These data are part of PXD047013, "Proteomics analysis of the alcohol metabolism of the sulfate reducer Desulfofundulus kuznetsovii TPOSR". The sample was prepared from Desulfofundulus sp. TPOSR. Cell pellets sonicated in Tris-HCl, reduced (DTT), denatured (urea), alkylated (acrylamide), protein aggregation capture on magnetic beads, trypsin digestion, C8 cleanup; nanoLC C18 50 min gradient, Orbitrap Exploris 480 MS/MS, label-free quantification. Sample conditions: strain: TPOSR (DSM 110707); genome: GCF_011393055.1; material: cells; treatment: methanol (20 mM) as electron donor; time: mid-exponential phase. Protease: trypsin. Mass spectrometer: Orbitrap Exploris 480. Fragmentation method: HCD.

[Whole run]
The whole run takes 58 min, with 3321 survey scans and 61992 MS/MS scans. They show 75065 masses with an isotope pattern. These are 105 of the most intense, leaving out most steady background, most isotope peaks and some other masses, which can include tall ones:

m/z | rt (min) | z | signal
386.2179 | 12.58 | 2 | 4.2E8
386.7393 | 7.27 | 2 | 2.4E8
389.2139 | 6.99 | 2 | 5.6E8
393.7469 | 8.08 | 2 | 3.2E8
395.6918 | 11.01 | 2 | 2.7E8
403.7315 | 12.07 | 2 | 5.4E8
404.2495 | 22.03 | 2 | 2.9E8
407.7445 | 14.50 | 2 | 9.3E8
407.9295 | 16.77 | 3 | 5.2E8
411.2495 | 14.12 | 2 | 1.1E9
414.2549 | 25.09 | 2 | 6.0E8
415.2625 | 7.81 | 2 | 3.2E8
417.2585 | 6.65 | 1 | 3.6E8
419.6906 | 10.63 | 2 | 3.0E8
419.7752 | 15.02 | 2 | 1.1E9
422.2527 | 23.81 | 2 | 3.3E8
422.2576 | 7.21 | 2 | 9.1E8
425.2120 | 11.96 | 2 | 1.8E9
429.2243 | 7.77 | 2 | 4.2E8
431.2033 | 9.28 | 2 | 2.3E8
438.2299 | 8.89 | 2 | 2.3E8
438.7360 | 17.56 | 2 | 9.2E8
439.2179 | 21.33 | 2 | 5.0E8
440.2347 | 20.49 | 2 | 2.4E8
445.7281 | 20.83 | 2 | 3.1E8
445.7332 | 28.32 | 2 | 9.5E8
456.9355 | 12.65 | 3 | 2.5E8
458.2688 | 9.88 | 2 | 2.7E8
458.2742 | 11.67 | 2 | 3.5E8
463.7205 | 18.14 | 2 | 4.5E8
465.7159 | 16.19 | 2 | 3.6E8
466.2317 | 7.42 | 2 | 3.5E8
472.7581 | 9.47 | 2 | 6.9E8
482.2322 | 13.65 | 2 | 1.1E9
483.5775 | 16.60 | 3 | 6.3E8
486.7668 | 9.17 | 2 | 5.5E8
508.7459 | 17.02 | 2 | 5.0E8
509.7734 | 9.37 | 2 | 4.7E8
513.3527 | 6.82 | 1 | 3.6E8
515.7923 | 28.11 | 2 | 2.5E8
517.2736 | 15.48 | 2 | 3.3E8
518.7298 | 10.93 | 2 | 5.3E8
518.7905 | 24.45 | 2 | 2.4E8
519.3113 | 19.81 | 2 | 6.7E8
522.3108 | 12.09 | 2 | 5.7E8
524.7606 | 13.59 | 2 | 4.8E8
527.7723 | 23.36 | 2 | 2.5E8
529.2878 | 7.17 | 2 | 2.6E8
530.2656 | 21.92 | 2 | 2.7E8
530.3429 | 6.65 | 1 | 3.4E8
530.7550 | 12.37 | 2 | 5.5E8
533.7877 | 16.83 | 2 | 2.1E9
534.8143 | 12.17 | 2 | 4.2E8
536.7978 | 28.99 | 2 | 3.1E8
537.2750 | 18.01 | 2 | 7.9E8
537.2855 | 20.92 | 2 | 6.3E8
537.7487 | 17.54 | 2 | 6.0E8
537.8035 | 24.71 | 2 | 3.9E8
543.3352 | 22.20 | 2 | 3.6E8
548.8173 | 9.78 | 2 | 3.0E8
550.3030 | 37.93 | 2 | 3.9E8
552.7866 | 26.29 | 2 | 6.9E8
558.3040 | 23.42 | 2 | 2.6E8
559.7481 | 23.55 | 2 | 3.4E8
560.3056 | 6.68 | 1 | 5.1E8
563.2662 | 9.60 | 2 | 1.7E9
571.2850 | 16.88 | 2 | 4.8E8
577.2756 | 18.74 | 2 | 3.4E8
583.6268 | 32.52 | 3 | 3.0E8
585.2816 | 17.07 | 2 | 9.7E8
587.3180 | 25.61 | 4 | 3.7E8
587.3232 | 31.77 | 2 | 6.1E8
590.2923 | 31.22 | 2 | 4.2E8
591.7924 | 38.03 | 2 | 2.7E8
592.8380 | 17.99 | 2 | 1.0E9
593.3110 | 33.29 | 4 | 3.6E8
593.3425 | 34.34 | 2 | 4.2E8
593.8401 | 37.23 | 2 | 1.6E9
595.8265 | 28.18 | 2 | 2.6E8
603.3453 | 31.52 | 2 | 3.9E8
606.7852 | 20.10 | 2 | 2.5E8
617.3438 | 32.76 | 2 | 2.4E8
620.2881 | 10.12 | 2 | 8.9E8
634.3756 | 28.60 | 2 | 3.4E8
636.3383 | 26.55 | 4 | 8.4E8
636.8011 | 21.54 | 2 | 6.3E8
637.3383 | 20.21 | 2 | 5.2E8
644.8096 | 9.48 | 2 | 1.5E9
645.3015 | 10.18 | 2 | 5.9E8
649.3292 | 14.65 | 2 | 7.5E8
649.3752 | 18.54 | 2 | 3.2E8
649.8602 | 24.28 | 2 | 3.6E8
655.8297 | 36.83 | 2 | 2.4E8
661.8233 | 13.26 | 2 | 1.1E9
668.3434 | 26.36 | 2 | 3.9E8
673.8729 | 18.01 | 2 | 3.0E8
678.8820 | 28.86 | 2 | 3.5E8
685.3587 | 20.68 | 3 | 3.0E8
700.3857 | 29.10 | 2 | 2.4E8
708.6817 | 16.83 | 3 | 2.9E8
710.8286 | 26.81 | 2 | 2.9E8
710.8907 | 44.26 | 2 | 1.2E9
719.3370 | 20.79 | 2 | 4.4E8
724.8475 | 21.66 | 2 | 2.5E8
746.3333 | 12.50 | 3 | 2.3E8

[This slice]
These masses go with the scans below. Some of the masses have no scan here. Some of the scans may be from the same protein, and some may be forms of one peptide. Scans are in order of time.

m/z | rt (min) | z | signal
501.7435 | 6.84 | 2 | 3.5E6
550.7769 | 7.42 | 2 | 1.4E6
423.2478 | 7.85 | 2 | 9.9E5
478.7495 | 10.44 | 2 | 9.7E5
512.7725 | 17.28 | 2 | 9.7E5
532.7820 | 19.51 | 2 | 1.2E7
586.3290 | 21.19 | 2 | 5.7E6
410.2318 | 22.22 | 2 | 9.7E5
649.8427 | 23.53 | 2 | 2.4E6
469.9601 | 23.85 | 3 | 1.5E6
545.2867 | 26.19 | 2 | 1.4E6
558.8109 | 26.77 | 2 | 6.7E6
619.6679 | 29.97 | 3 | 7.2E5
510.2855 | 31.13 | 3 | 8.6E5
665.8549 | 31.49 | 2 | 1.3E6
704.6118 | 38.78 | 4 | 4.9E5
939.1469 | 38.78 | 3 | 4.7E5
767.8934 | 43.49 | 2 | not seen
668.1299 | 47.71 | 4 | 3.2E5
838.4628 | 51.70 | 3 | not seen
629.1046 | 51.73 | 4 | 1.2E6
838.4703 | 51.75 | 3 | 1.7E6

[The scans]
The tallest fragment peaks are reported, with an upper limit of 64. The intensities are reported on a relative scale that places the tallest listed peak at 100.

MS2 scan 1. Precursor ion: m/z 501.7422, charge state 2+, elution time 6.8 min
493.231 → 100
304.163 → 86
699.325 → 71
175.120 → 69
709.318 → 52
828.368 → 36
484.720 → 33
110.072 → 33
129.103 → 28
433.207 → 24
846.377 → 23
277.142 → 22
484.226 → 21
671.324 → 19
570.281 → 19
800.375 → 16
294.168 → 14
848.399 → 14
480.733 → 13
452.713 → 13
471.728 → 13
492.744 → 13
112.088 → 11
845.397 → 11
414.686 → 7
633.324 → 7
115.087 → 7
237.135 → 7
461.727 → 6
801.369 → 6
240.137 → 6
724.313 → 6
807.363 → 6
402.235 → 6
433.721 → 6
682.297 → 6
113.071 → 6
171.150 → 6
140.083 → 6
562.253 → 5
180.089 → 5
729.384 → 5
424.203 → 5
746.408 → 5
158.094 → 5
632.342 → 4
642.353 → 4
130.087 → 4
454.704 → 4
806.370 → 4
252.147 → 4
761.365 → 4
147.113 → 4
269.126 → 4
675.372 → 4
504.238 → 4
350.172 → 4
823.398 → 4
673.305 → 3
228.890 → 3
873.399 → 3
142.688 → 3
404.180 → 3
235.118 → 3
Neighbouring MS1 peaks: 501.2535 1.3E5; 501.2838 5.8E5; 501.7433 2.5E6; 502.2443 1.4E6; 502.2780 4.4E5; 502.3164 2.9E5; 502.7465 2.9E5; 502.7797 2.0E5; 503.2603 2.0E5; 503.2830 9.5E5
Explained peaks: y1 +R (175.120) | y2 +E (304.163) | y3 +E (433.207) | y4 +E (562.253) | y5 +F (709.318) | b2 +HR (294.168) | b4 +FE (570.281) | b5 +E (699.325) | b6 +E (828.368) | b6++ (414.686) | y1-NH3 (158.094) | y6-NH3 (848.399) | b2-NH3 (277.142) | b5-NH3 (682.297) | a6 (800.375) | p-H2O++ (492.744) | p-NH3++ (493.231) | H immonium (110.072) | R-NH3 immonium (112.088)
Hits:
- HRFEEER (confidence 85%)
- another sequence or form (confidence 15%)
Source protein: Uncharacterized protein (SAMN02745219_01185, A0A1M6EG76, Desulfofundulus thermosubterraneus)

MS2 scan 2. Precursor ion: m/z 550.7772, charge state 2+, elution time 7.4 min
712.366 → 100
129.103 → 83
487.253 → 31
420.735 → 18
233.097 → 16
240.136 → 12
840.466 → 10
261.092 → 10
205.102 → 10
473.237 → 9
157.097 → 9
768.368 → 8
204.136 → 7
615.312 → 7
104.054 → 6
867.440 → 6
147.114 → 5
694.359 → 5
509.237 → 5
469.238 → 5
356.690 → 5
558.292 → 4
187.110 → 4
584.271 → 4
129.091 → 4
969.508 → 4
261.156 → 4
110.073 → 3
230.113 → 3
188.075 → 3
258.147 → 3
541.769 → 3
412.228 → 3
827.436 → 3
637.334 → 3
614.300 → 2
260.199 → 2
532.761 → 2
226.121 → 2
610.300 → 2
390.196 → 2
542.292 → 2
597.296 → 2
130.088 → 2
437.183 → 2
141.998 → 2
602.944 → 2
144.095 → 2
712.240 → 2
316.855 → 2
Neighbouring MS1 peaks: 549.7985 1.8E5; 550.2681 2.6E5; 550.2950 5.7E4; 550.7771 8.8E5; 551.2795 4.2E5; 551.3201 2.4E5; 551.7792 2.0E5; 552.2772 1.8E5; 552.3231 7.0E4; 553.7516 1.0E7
Explained peaks: y1 +K (147.114) | y2 +G (204.136) | y4 +GE (390.196) | y5 +P (487.253) | y6 +A (558.292) | y7 +G (615.312) | y8 +P (712.366) | y8++ (356.690) | y9 +K (840.466) | y9++ (420.735) | y10 +E (969.508) | b2 +ME (261.092) | b6 (614.300) | b8 +PG (768.368) | y1-H2O (129.103) | y1-NH3 (130.088) | y2-NH3 (187.110) | y5-H2O (469.238) | y7-H2O (597.296) | y8-H2O (694.359) | a2 (233.097) | p-H2O++ (541.769) | int PGA (226.121) | int EK-H2O (240.136) | int EK (258.147) | int PGAPGE (509.237) | M immonium (104.054)
Hits:
- MEKPGAPGEGK (confidence 99%)
Source protein: DNA-directed RNA polymerase subunit beta' (rpoC, A0A1M6LZ86, Desulfofundulus thermosubterraneus)

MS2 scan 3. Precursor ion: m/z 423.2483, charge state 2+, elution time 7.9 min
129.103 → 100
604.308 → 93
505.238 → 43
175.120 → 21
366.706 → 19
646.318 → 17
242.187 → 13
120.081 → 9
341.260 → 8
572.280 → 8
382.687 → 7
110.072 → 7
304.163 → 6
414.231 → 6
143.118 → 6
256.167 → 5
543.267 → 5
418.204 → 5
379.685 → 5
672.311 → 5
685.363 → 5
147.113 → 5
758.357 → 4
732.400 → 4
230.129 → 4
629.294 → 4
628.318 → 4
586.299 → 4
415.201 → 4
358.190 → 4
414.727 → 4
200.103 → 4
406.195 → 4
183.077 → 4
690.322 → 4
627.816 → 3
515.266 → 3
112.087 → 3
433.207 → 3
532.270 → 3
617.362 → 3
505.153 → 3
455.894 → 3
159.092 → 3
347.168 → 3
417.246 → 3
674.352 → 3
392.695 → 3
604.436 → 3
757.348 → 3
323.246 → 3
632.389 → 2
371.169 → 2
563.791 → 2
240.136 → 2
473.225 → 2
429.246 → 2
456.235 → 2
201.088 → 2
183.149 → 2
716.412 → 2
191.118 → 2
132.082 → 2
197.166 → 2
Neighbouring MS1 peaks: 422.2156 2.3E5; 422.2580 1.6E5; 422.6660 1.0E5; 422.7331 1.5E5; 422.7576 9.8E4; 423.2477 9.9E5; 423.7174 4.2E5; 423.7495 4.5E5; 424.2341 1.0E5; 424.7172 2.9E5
Explained peaks: y1 +R (175.120) | y3 +GD (347.168) | y4 +A (418.204) | y5 +S (505.238) | y6 +V (604.308) | y7 +K (732.400) | y7++ (366.706) | b2 +LK (242.187) | b3 +V (341.260) | y6-H2O (586.299) | y7-NH3++ (358.190) | b3-H2O (323.246) | p-NH3++ (414.727) | R-NH3 immonium (112.087)
Hits:
- LKVSAGDR (confidence 98%)
Source protein: DNA-directed RNA polymerase subunit beta' (rpoC, A0A1M6LZ86, Desulfofundulus thermosubterraneus)

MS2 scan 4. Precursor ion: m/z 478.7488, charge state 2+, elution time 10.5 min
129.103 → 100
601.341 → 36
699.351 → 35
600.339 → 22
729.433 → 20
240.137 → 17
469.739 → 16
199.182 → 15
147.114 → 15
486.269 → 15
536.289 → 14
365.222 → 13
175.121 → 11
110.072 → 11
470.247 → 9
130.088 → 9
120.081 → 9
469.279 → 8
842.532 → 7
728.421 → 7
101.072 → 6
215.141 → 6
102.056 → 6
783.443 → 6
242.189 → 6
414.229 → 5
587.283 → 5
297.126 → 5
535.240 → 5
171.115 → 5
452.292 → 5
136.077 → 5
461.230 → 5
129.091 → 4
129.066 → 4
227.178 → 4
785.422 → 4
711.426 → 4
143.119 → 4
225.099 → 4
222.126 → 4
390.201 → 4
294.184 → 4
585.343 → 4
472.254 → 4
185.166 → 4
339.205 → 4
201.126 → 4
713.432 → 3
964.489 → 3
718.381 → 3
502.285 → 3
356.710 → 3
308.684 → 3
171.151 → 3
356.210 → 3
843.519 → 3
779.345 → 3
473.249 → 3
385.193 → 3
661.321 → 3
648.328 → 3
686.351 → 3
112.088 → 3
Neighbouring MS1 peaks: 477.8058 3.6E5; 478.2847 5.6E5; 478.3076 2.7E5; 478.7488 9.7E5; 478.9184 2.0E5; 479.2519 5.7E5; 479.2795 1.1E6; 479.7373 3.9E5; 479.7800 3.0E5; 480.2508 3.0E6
Explained peaks: y1 +K (147.114) | y2 +F (294.184) | y3 +A (365.222) | y4++ +N (240.137) | y5 +G (536.289) | y6 +Y (699.351) | y7++ +K (414.229) | y1-H2O (129.103) | y1-NH3 (130.088) | a1 (102.056) | p-H2O++ (469.739) | F immonium (120.081) | Y immonium (136.077)
Hits:
- EKYGNAFK (confidence 99%)
Source protein: DNA-directed RNA polymerase subunit beta' (rpoC, A0A1M6LZ86, Desulfofundulus thermosubterraneus)

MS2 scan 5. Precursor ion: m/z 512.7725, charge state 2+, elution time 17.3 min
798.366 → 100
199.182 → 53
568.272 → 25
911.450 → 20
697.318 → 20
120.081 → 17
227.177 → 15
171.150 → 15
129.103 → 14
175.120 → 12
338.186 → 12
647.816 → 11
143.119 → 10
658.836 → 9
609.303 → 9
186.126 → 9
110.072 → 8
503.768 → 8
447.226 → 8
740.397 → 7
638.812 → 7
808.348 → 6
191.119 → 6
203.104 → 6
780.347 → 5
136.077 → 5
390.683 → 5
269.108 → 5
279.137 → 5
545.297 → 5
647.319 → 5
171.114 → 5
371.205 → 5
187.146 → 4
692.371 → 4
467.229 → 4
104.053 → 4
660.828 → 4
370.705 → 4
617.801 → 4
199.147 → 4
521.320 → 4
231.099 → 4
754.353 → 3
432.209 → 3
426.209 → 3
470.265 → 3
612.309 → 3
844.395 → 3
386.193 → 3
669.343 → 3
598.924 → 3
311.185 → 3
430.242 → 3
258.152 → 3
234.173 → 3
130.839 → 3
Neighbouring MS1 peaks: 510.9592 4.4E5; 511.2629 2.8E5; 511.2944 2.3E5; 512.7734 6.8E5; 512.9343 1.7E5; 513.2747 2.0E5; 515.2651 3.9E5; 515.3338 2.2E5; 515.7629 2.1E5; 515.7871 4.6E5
Explained peaks: y1 +R (175.120) | y2 +Y (338.186) | y3 +E (467.229) | y4 +T (568.272) | y5 +E (697.318) | y6 +T (798.366) | y7 +L (911.450) | b2 +LL (227.177) | y6-H2O++ (390.683) | y7-H2O++ (447.226) | b6-H2O (669.343) | a2 (199.182) | p-H2O++ (503.768) | int TE-CO (203.104) | int TE (231.099) | Y immonium (136.077)
Hits:
- LLTETEYR (confidence 99%)
Source protein: DNA-directed RNA polymerase subunit beta' (rpoC, A0A1M6LZ86, Desulfofundulus thermosubterraneus)

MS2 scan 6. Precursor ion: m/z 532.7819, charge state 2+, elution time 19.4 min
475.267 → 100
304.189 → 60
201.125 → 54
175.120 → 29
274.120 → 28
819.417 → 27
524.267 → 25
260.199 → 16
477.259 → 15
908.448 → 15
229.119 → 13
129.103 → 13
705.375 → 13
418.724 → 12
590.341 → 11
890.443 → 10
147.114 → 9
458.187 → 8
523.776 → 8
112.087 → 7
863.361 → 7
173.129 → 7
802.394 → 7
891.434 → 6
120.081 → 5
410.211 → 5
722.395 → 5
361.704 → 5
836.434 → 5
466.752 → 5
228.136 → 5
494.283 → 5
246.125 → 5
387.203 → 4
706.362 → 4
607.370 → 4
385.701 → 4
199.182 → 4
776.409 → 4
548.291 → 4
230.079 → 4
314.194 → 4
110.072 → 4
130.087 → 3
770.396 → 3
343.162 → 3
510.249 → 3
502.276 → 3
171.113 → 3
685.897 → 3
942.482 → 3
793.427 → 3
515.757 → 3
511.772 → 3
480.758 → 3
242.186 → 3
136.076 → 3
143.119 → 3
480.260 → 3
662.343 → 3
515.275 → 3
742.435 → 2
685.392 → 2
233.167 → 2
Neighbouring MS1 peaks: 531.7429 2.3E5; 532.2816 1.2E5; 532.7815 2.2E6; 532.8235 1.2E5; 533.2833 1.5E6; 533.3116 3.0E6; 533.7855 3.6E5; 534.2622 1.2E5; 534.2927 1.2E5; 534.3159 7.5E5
Explained peaks: y1 +R (175.120) | y3 +YR (494.283) | y4 +L (607.370) | y4++ (304.189) | y5 +D (722.395) | y5++ (361.704) | y6 +N (836.434) | y6++ (418.724) | y7++ +L (475.267) | b2 +DL (229.119) | b3 +N (343.162) | b4 +D (458.187) | b7 +LYR (890.443) | y2-NH3 (314.194) | y3-NH3 (477.259) | y4-NH3 (590.341) | y5-NH3 (705.375) | y6-NH3 (819.417) | y6-NH3++ (410.211) | y7-NH3++ (466.752) | a2 (201.125) | p-H2O++ (523.776) | p-NH3++ (524.267) | int LN (228.136) | int ND (230.079) | R-NH3 immonium (112.087) | Y immonium (136.076)
Hits:
- DLNDLYRR (confidence 99%)
Source protein: DNA-directed RNA polymerase subunit beta' (rpoC, A0A1M6LZ86, Desulfofundulus thermosubterraneus)

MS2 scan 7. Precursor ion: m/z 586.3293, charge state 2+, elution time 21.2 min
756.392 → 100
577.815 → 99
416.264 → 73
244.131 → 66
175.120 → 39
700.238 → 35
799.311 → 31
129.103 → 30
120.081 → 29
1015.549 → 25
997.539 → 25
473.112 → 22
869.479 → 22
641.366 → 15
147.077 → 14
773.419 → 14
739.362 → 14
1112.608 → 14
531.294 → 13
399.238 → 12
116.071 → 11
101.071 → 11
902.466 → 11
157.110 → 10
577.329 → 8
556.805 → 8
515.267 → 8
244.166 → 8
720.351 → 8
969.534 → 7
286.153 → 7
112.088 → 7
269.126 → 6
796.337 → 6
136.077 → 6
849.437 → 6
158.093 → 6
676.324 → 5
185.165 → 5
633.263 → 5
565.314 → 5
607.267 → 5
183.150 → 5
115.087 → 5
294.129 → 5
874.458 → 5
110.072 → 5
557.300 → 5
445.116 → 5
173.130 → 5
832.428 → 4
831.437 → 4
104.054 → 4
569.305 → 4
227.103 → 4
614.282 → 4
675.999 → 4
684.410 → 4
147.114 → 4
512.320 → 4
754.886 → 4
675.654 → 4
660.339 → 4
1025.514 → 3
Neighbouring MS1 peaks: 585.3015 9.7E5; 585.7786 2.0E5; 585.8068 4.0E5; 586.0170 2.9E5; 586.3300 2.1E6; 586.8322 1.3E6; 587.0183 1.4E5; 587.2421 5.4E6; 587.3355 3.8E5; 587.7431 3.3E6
Explained peaks: y1 +R (175.120) | y3 +LQ (416.264) | y4 +D (531.294) | y5 +E (660.339) | y6 +L (773.419) | y7 +E (902.466) | y8 +L (1015.549) | b3 +RLE (399.238) | b4 +L (512.320) | b5 +E (641.366) | b6 +D (756.392) | b7 +L (869.479) | b8 +Q (997.539) | y1-H2O (157.110) | y1-NH3 (158.093) | y2-NH3 (286.153) | b6-NH3 (739.362) | p-H2O++ (577.329) | p-NH3++ (577.815) | Q immonium (101.071) | R-NH3 immonium (112.088)
Hits:
- RLELEDLQR (confidence 99%)
Source protein: Uncharacterized protein (SAMN02745219_01185, A0A1M6EG76, Desulfofundulus thermosubterraneus)

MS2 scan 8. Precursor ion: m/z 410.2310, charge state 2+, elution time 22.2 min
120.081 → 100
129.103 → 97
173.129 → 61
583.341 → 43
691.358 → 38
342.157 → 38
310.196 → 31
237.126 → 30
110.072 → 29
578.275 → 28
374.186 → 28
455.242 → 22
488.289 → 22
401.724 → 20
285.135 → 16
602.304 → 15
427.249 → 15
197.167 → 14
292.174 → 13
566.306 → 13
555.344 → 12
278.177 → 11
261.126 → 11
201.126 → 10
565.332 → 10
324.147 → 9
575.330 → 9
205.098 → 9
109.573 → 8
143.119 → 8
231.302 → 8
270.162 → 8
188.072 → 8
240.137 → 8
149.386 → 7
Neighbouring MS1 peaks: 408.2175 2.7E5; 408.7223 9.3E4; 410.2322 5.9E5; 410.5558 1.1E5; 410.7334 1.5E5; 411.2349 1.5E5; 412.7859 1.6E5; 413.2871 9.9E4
Explained peaks: y2 +FA (237.126) | y3 +H (374.186) | y5 +GF (578.275) | y6 +L (691.358) | b5 (583.341) | b5++ (292.174) | b5-H2O (565.332) | a5 (555.344) | p-NH3++ (401.724) | int GF (205.098) | int FH (285.135) | int GFH (342.157) | int LGFH (455.242) | H immonium (110.072) | F immonium (120.081)
Hits:
- KLGFHFA (confidence 99%)
Source protein: DNA-directed RNA polymerase subunit beta' (rpoC, A0A1M6LZ86, Desulfofundulus thermosubterraneus)

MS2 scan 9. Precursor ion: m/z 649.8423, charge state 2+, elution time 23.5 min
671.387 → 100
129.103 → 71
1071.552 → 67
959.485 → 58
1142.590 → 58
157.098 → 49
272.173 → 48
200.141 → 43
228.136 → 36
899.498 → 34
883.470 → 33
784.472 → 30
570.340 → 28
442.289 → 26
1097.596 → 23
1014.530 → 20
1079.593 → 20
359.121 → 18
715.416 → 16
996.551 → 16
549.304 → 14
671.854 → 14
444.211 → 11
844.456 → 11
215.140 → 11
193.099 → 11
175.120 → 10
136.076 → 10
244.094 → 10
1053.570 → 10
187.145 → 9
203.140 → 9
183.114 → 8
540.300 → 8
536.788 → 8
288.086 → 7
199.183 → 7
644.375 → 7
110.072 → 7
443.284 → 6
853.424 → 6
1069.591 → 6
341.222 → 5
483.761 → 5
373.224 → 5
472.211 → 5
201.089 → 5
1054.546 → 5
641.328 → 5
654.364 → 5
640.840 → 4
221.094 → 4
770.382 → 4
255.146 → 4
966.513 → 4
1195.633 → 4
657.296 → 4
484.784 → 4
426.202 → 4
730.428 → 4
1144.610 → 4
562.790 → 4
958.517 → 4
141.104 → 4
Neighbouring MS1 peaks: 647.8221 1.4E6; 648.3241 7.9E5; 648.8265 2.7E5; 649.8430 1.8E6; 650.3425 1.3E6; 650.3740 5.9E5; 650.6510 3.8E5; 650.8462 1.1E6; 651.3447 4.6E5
Explained peaks: y1 +R (175.120) | y2 +P (272.173) | y5 +QGL (570.340) | y6 +T (671.387) | y7 +I (784.472) | y8 +D (899.498) | y9 +D (1014.530) | y10 +G (1071.552) | y11 +A (1142.590) | b2 +GV (157.098) | b3 +A (228.136) | y2-NH3 (255.146) | y6-NH3 (654.364) | y11-H2O++ (562.790) | a2 (129.103) | a3 (200.141) | p-H2O++ (640.840) | p-NH3++ (641.328) | int IT-CO (187.145) | int IT (215.140) | int AGD (244.094) | int GDD (288.086) | int AGDD (359.121)
Hits:
- GVAGDDITQGLPR (confidence 99%)
Source protein: DNA-directed RNA polymerase subunit beta' (rpoC, A0A1M6LZ86, Desulfofundulus thermosubterraneus)

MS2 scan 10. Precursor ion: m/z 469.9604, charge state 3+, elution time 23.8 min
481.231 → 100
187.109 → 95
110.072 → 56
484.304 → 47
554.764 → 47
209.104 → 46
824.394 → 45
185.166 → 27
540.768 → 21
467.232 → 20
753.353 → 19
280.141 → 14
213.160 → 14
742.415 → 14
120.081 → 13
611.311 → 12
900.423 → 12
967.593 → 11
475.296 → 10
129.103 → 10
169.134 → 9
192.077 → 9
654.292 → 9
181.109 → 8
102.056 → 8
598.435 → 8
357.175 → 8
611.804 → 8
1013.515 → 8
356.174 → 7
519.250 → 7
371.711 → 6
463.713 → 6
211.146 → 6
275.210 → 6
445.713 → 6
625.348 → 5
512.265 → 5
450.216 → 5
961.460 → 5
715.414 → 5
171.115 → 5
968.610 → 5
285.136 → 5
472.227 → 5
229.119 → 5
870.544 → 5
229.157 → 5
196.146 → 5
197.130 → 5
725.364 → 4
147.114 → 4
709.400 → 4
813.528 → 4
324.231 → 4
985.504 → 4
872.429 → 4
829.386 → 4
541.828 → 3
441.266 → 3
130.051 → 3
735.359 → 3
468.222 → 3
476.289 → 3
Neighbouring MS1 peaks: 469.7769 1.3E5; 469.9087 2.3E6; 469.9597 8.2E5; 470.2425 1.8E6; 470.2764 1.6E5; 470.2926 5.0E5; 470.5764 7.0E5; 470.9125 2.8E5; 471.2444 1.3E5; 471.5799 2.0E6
Explained peaks: y1 +K (147.114) | y2 +K (275.210) | y5 +PLI (598.435) | y7 +NT (813.528) | y8 +G (870.544) | y9 +P (967.593) | y9++ (484.304) | y10++ +D (541.828) | b2 +IV (213.160) | b4 +ID (441.266) | b7 +PGN (709.400) | y1-H2O (129.103) | y9-H2O++ (475.296) | a2 (185.166)
Hits:
- IVIDPGNTPLIKK (confidence 99%)
Source protein: DNA-directed RNA polymerase subunit beta' (rpoC, A0A1M6LZ86, Desulfofundulus thermosubterraneus)

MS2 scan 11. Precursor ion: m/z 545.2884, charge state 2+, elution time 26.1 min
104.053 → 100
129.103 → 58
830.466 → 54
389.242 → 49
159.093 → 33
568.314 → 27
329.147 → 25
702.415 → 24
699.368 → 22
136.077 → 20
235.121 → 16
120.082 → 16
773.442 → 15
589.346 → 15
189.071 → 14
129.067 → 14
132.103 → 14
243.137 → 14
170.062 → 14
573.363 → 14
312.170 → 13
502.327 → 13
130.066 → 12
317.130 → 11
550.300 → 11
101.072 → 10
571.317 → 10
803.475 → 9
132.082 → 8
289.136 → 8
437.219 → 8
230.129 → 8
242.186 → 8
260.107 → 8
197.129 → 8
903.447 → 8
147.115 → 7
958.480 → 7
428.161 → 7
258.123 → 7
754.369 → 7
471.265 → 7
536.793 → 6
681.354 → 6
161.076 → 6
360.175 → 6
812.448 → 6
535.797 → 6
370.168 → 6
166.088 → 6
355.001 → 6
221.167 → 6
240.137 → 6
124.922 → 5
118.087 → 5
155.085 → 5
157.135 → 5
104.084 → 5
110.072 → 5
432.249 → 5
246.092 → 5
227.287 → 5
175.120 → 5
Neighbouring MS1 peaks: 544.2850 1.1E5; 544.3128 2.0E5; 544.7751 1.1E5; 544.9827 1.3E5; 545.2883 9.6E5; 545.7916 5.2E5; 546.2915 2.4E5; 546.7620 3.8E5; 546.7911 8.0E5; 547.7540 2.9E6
Explained peaks: y1 +L (132.103) | y3 +KE (389.242) | y4 +I (502.327) | y5 +A (573.363) | y6 +E (702.415) | y7 +A (773.442) | y8 +G (830.466) | b2 +AG (129.067) | b3 +M (260.107) | b4 +G (317.130) | b10 (958.480) | y2-H2O (243.137) | y8-H2O (812.448) | a2 (101.072) | a4 (289.136) | int GM-CO (161.076) | int GM (189.071) | int IK (242.186) | int GMG (246.092) | int GAEA (329.147) | M immonium (104.053)
Hits:
- AGMGAEAIKEL (confidence 99%)
Source protein: DNA-directed RNA polymerase subunit beta' (rpoC, A0A1M6LZ86, Desulfofundulus thermosubterraneus)

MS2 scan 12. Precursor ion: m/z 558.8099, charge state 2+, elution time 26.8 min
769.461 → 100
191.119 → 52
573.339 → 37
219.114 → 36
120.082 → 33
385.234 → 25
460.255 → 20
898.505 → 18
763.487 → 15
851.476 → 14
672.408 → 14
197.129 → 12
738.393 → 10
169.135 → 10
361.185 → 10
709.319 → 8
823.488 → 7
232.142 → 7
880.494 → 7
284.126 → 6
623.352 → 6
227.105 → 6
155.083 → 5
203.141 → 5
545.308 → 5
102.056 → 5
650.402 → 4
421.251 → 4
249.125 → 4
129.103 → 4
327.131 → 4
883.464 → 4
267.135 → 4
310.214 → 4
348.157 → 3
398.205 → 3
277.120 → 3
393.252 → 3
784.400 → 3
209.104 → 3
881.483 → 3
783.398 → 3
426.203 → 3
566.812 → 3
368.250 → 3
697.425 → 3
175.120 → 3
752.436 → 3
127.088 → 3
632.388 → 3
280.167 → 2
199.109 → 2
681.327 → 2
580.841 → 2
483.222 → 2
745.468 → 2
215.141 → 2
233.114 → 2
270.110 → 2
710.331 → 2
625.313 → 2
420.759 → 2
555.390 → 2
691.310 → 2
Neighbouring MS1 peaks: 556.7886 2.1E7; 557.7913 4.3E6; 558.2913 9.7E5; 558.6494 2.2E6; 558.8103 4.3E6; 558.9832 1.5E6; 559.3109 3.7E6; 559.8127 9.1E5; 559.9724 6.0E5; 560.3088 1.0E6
Explained peaks: y1 +R (175.120) | y2 +G (232.142) | y3 +E (361.185) | y4 +V (460.255) | y5 +L (573.339) | y6 +V (672.408) | y7 +P (769.461) | y7++ (385.234) | y8 +E (898.505) | b2 +AF (219.114) | b3 +E (348.157) | y7-NH3 (752.436) | y8-H2O (880.494) | y8-NH3 (881.483) | a2 (191.119) | int PV-CO (169.135) | int PV (197.129) | int EP-CO (199.109) | int EP (227.105) | int FE-CO (249.125) | int FE (277.120) | int PVL (310.214) | E immonium (102.056) | F immonium (120.082)
Hits:
- AFEPVLVEGR (confidence 99%)
Source protein: DNA-directed RNA polymerase subunit beta' (rpoC, A0A1M6LZ86, Desulfofundulus thermosubterraneus)

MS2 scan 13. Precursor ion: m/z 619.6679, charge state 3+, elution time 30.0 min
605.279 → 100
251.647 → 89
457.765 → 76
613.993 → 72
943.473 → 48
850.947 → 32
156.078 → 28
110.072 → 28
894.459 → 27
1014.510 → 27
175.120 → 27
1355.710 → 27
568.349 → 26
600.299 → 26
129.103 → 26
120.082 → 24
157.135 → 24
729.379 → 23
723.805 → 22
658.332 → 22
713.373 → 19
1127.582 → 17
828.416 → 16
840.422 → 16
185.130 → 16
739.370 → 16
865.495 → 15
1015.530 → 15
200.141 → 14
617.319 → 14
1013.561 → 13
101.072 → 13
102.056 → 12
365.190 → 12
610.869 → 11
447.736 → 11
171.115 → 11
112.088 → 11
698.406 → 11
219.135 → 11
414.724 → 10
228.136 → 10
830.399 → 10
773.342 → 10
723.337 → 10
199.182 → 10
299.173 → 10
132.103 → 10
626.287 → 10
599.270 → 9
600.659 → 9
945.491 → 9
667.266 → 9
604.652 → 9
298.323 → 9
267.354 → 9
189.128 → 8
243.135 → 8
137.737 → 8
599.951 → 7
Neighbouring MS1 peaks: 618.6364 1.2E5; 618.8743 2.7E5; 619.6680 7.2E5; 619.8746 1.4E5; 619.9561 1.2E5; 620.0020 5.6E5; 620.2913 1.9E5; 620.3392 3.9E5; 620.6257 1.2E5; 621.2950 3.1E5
Explained peaks: y1 +R (175.120) | y4++ +NGR (251.647) | y5 +D (617.319) | y8++ +ALI (457.765) | y15++ (850.947) | b5 (658.332) | b6 +A (729.379) | b6++ (365.190) | b7++ +V (414.724) | b8 +D (943.473) | b9 +A (1014.510) | b10 +L (1127.582) | b12 +ID (1355.710) | y4-NH3++ (243.135) | y5-NH3 (600.299) | y6-NH3 (713.373) | p-NH3+++ (613.993) | int AL-CO (157.135) | int AV (171.115) | int AL (185.130) | Q immonium (101.072) | E immonium (102.056) | R-NH3 immonium (112.088)
Hits:
- RMLQEAVDALIDNGRR (confidence 99%)
Source protein: DNA-directed RNA polymerase subunit beta' (rpoC, A0A1M6LZ86, Desulfofundulus thermosubterraneus)

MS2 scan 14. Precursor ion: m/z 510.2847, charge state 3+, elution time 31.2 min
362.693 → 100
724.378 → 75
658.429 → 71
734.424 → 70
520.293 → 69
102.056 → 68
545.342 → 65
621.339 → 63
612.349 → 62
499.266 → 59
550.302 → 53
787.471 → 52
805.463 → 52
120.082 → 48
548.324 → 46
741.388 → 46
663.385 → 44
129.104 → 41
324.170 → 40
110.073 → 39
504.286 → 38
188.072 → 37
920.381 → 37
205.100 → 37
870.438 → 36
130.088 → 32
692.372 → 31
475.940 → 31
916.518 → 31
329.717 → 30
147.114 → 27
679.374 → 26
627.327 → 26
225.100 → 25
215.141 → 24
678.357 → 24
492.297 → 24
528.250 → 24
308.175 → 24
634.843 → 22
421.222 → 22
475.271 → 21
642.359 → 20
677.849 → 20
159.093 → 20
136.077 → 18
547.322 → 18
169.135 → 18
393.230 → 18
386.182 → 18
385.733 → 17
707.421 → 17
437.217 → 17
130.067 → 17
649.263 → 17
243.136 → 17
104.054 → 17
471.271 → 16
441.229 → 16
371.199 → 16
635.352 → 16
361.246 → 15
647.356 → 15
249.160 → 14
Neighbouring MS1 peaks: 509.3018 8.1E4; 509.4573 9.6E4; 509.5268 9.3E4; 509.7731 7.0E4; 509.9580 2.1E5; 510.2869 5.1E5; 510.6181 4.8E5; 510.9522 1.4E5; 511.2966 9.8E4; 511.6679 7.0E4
Explained peaks: y1 +W (205.100) | y3 +HV (441.229) | y4 +S (528.250) | y5 +V (627.327) | y6 +P (724.378) | y6++ (362.693) | b3 +LGH (308.175) | b5 +IE (550.302) | b6 +L (663.385) | b7 +A (734.424) | b8 +A (805.463) | b10-H2O++ (492.297) | p-H2O+++ (504.286) | int VSH (324.170) | int PVSH (421.222) | int GHIE (437.217) | int PVSHV (520.293) | E immonium (102.056) | H immonium (110.073) | W immonium (159.093)
Hits:
- LGHIELAAPVSHVW (confidence 99%)
Source protein: DNA-directed RNA polymerase subunit beta' (rpoC, A0A1M6LZ86, Desulfofundulus thermosubterraneus)

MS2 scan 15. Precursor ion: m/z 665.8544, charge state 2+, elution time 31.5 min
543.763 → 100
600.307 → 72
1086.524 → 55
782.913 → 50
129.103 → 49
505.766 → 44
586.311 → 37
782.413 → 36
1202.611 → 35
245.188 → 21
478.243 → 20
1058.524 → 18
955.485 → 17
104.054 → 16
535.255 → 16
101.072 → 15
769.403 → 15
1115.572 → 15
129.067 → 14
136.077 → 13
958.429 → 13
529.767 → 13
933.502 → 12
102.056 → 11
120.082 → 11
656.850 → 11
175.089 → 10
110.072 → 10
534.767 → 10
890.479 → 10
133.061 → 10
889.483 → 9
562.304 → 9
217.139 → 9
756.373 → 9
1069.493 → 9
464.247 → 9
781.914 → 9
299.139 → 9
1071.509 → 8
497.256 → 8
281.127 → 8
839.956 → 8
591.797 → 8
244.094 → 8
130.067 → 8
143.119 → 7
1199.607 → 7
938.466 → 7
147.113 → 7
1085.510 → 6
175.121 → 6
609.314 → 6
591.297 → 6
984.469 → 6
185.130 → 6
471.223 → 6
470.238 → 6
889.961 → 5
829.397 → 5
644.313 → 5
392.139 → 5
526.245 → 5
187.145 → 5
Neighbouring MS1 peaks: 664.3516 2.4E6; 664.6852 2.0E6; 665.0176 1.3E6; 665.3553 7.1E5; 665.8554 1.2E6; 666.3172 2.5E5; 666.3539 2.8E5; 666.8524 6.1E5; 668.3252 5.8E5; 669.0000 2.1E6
Explained peaks: y2 +IL (245.188) | y4 +WM (562.304) | y9 (1115.572) | y10 +S (1202.611) | b7 (769.403) | b8 +W (955.485) | b8++ (478.243) | b9 +M (1086.524) | b9++ (543.763) | b10 +I (1199.607) | b10++ (600.307) | y7-NH3++ (464.247) | b8-NH3 (938.466) | b9-NH3 (1069.493) | b9-H2O++ (534.767) | b9-NH3++ (535.255) | b10-H2O++ (591.297) | b10-NH3++ (591.797) | a9 (1058.524) | p-H2O++ (656.850) | E immonium (102.056) | M immonium (104.054)
Hits:
- KSGNRPEWMIL (confidence 99%)
Source protein: DNA-directed RNA polymerase subunit beta' (rpoC, A0A1M6LZ86, Desulfofundulus thermosubterraneus)

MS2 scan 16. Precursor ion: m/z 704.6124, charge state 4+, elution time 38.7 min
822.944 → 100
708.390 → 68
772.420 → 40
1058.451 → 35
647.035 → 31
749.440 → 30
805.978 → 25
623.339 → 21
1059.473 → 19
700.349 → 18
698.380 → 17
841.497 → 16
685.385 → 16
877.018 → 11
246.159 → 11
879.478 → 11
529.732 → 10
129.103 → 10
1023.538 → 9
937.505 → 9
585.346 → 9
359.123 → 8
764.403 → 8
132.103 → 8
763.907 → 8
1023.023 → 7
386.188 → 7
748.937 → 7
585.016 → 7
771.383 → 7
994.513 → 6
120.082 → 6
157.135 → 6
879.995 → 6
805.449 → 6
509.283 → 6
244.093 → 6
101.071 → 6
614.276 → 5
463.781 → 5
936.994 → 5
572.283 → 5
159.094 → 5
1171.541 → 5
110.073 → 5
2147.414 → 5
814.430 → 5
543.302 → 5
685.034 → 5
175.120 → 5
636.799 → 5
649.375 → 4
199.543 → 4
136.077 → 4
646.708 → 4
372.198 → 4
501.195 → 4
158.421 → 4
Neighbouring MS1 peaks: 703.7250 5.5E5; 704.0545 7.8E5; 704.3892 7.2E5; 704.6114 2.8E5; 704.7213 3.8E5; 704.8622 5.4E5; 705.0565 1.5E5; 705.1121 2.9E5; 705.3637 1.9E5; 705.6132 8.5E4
Explained peaks: y1 +R (175.120) | y2 +A (246.159) | y6 (764.403) | y10++ (623.339) | y12++ +GL (708.390) | y13++ +Q (772.420) | y14++ +T (822.944) | y15++ +I (879.478) | y16++ +D (936.994) | y17++ +D (994.513) | y18++ +G (1023.023) | b3 +TFH (386.188) | b7 (700.349) | b8 +A (771.383) | b11 +GDD (1058.451) | b11++ (529.732) | b12 +I (1171.541) | b13++ +T (636.799) | y13-NH3++ (763.907) | y14-NH3++ (814.430) | int AGD (244.093) | int AGDD (359.123) | Q immonium (101.071) | H immonium (110.073) | F immonium (120.082)
Hits:
- TFHTGGVAGDDITQGLPRVEELFEAR (confidence 99%)
Source protein: DNA-directed RNA polymerase subunit beta' (rpoC, A0A1M6LZ86, Desulfofundulus thermosubterraneus)

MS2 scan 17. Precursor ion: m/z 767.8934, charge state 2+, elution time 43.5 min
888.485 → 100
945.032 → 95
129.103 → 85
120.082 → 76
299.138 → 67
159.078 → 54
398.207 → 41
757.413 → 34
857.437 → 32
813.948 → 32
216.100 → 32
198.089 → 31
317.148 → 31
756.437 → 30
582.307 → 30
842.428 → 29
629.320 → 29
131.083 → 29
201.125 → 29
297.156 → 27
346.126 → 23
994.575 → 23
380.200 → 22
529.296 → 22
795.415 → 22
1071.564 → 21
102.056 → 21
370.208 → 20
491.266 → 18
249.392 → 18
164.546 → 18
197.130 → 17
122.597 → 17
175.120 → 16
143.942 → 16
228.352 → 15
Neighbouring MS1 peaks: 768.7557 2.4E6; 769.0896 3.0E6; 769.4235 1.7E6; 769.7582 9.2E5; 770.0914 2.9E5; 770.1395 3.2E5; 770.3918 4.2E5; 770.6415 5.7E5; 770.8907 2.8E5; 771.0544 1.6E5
Explained peaks: no ion series assigned
Hits: unknown

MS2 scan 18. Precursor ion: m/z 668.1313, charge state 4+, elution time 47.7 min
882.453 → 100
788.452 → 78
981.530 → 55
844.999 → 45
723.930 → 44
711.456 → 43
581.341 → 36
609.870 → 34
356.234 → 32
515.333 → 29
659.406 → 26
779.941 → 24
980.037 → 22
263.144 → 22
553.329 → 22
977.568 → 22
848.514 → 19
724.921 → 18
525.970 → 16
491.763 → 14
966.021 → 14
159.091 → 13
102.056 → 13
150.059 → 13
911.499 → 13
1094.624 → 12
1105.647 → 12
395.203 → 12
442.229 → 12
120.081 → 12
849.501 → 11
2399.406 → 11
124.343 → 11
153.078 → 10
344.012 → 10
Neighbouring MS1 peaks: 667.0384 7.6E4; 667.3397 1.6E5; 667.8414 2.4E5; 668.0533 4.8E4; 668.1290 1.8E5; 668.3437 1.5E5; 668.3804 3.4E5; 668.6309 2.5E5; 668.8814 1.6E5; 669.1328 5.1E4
Explained peaks: y4 (515.333) | y6 +PV (711.456) | y6++ (356.234) | y7 +H (848.514) | y8 +E (977.568) | y9 +K (1105.647) | y9++ (553.329) | y10++ +I (609.870) | y11++ +V (659.406) | y12++ +E (723.930) | y13++ +E (788.452) | y13+++ (525.970) | y14++ +L (844.999) | y18++ (1094.624) | b5 (581.341) | b7 +WD (882.453) | b8 +V (981.530) | b15++ (911.499) | b16++ +H (980.037) | y13-NH3++ (779.941) | b2-NH3++ (120.081) | E immonium (102.056) | W immonium (159.091)
Hits:
- VRPEVWDVLEEVIKEHPVLLNR (confidence 99%)
Source protein: DNA-directed RNA polymerase subunit beta' (rpoC, A0A1M6LZ86, Desulfofundulus thermosubterraneus)

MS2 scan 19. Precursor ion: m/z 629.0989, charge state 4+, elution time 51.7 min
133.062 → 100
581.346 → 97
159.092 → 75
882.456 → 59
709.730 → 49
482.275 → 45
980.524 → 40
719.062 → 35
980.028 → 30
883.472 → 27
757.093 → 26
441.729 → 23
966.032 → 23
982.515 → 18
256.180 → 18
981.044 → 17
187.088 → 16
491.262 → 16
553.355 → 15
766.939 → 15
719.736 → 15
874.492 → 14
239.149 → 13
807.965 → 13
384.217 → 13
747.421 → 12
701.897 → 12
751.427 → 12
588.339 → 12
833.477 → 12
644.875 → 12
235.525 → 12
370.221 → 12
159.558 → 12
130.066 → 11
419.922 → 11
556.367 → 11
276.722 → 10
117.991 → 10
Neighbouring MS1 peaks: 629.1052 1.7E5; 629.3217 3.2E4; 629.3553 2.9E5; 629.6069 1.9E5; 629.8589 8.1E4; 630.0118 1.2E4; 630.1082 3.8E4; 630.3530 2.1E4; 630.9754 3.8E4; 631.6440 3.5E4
Compared with scan 18, this peptide measures about 156.13 Da lighter. The peaks in common include that scan's b5, b7 and b16++. Moved by the same mass, divided by the ion's charge: scan 18's y14++ to 766.939 (y13++ here).
Explained peaks: y1 +N (133.062) | y13++ (766.939) | b2 +VR (256.180) | b4 +PE (482.275) | b5 +V (581.346) | b6++ +W (384.217) | b7 +D (882.456) | b7++ (441.729) | b8++ +V (491.262) | b16++ (980.028) | b18+++ +PV (719.062) | y12-NH3++ (701.897) | y14-NH3++ (807.965) | b2-NH3 (239.149) | W immonium (159.092) | b16++ 13C (980.524)
Hits:
- VRPEVWDVLEEVIKEHPVLLN (confidence 90%)
Source protein: DNA-directed RNA polymerase subunit beta' (rpoC, A0A1M6LZ86, Desulfofundulus thermosubterraneus)

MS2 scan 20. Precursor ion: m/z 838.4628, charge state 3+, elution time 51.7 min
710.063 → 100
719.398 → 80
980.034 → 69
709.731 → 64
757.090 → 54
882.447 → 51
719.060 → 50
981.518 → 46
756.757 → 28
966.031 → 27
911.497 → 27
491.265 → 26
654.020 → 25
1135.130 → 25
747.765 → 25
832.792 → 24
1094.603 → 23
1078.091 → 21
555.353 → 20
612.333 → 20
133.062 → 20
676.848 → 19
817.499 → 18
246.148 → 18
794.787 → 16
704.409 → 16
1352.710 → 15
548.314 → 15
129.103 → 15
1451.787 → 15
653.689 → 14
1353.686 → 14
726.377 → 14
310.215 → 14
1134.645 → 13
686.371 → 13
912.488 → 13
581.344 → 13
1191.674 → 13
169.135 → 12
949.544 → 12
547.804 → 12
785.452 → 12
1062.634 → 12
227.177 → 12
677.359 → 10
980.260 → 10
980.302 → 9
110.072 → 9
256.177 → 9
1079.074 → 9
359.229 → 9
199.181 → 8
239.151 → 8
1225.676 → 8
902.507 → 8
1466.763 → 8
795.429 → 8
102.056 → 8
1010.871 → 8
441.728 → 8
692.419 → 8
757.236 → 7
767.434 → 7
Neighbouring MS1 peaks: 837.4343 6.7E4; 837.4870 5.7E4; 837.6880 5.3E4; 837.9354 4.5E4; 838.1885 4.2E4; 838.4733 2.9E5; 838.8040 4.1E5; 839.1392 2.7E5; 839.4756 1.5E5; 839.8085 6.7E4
The same neutral mass as scan 19, at another charge and at about the same time. Recurring here: that scan's b2, b5, b7, b7++, b8++, b16++ and y1.
Explained peaks: y1 +N (133.062) | y2 +L (246.148) | y3 +L (359.229) | y5 +PV (555.353) | y6 +H (692.419) | y8 +KE (949.544) | y9 +I (1062.634) | b2 +VR (256.177) | b5 +PEV (581.344) | b6 +W (767.434) | b7 +D (882.447) | b7++ (441.728) | b8 +V (981.518) | b8++ (491.265) | b9 +L (1094.603) | b9++ (547.804) | b10++ +E (612.333) | b11 +E (1352.710) | b11++ (676.848) | b12 +V (1451.787) | b12++ (726.377) | b15++ +IKE (911.497) | b16++ +H (980.034) | b18++ +PV (1078.091) | b19++ +L (1134.645) | b2-NH3 (239.151) | b15-H2O++ (902.507) | p-NH3+++ (832.792) | int LL-CO (199.181) | int LL (227.177) | int PVL (310.215) | E immonium (102.056) | H immonium (110.072)
Hits:
- VRPEVWDVLEEVIKEHPVLLN (confidence 90%)
Source protein: DNA-directed RNA polymerase subunit beta' (rpoC, A0A1M6LZ86, Desulfofundulus thermosubterraneus)

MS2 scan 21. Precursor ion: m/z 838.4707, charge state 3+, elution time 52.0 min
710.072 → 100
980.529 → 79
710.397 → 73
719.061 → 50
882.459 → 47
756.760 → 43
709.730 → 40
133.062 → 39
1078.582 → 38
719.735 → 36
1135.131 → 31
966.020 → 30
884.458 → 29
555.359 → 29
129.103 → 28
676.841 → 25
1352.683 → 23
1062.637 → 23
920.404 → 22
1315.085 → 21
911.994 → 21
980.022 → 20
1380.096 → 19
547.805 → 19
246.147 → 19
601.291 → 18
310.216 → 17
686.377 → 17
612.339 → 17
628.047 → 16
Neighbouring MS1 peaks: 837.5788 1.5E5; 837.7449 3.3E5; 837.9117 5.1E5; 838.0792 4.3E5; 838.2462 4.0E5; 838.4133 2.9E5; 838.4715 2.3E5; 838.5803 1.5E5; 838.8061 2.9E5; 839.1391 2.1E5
The same precursor as scan 20 and at about the same time. Shared peaks include that scan's b9++, b11, b11++, b16++, y1, y2, y5 and y9.
Explained peaks: y1 +N (133.062) | y2 +L (246.147) | y5 +PVL (555.359) | y9 (1062.637) | y12++ +EEV (710.397) | b7 (882.459) | b9++ +VL (547.805) | b11 +EE (1352.683) | b11++ (676.841) | b16++ (980.022) | int PVL (310.216)
Hits:
- VRPEVWDVLEEVIKEHPVLLN (confidence 90%)
Source protein: DNA-directed RNA polymerase subunit beta' (rpoC, A0A1M6LZ86, Desulfofundulus thermosubterraneus)

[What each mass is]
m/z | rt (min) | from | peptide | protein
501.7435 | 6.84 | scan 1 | HRFEEER | Uncharacterized protein (A0A1M6EG76)
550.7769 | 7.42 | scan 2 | MEKPGAPGEGK | rpoC
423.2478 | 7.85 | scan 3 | LKVSAGDR | rpoC
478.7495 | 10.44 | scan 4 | EKYGNAFK | rpoC
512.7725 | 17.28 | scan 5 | LLTETEYR | rpoC
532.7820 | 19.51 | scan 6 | DLNDLYRR | rpoC
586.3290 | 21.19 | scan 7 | RLELEDLQR | Uncharacterized protein (A0A1M6EG76)
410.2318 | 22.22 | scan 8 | KLGFHFA | rpoC
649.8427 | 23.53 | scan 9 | GVAGDDITQGLPR | rpoC
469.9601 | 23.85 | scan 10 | IVIDPGNTPLIKK | rpoC
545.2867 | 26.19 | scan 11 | AGMGAEAIKEL | rpoC
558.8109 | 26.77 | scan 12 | AFEPVLVEGR | rpoC
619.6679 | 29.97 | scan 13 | RMLQEAVDALIDNGRR | rpoC
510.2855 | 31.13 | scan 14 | LGHIELAAPVSHVW | rpoC
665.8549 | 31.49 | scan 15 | KSGNRPEWMIL | rpoC
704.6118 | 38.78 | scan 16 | TFHTGGVAGDDITQGLPRVEELFEAR | rpoC
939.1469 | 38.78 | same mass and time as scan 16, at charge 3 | TFHTGGVAGDDITQGLPRVEELFEAR | rpoC
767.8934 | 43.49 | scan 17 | unassigned | -
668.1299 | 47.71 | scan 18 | VRPEVWDVLEEVIKEHPVLLNR | rpoC
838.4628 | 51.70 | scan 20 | VRPEVWDVLEEVIKEHPVLLN | rpoC
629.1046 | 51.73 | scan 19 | VRPEVWDVLEEVIKEHPVLLN | rpoC
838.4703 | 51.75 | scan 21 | VRPEVWDVLEEVIKEHPVLLN | rpoC

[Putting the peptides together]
- Scans 1 and 7: 2 peptides of Uncharacterized protein (SAMN02745219_01185, A0A1M6EG76, Desulfofundulus thermosubterraneus). These scans cover residues 8-14 and 38-46 of its 77 residues.
- Scans 2, 3, 4, 5, 6, 8, 9, 10, 11, 12, 13, 14, 15, 16, 18, 19, 20 and 21: 16 peptides of DNA-directed RNA polymerase subunit beta' (rpoC, A0A1M6LZ86, Desulfofundulus thermosubterraneus). These scans cover residues 92-105, 135-147, 149-156, 160-178, 218-228, 253-260, 286-301, 393-414, 425-434, 504-514, 601-607, 894-919 and 965-972 of its 1169 residues.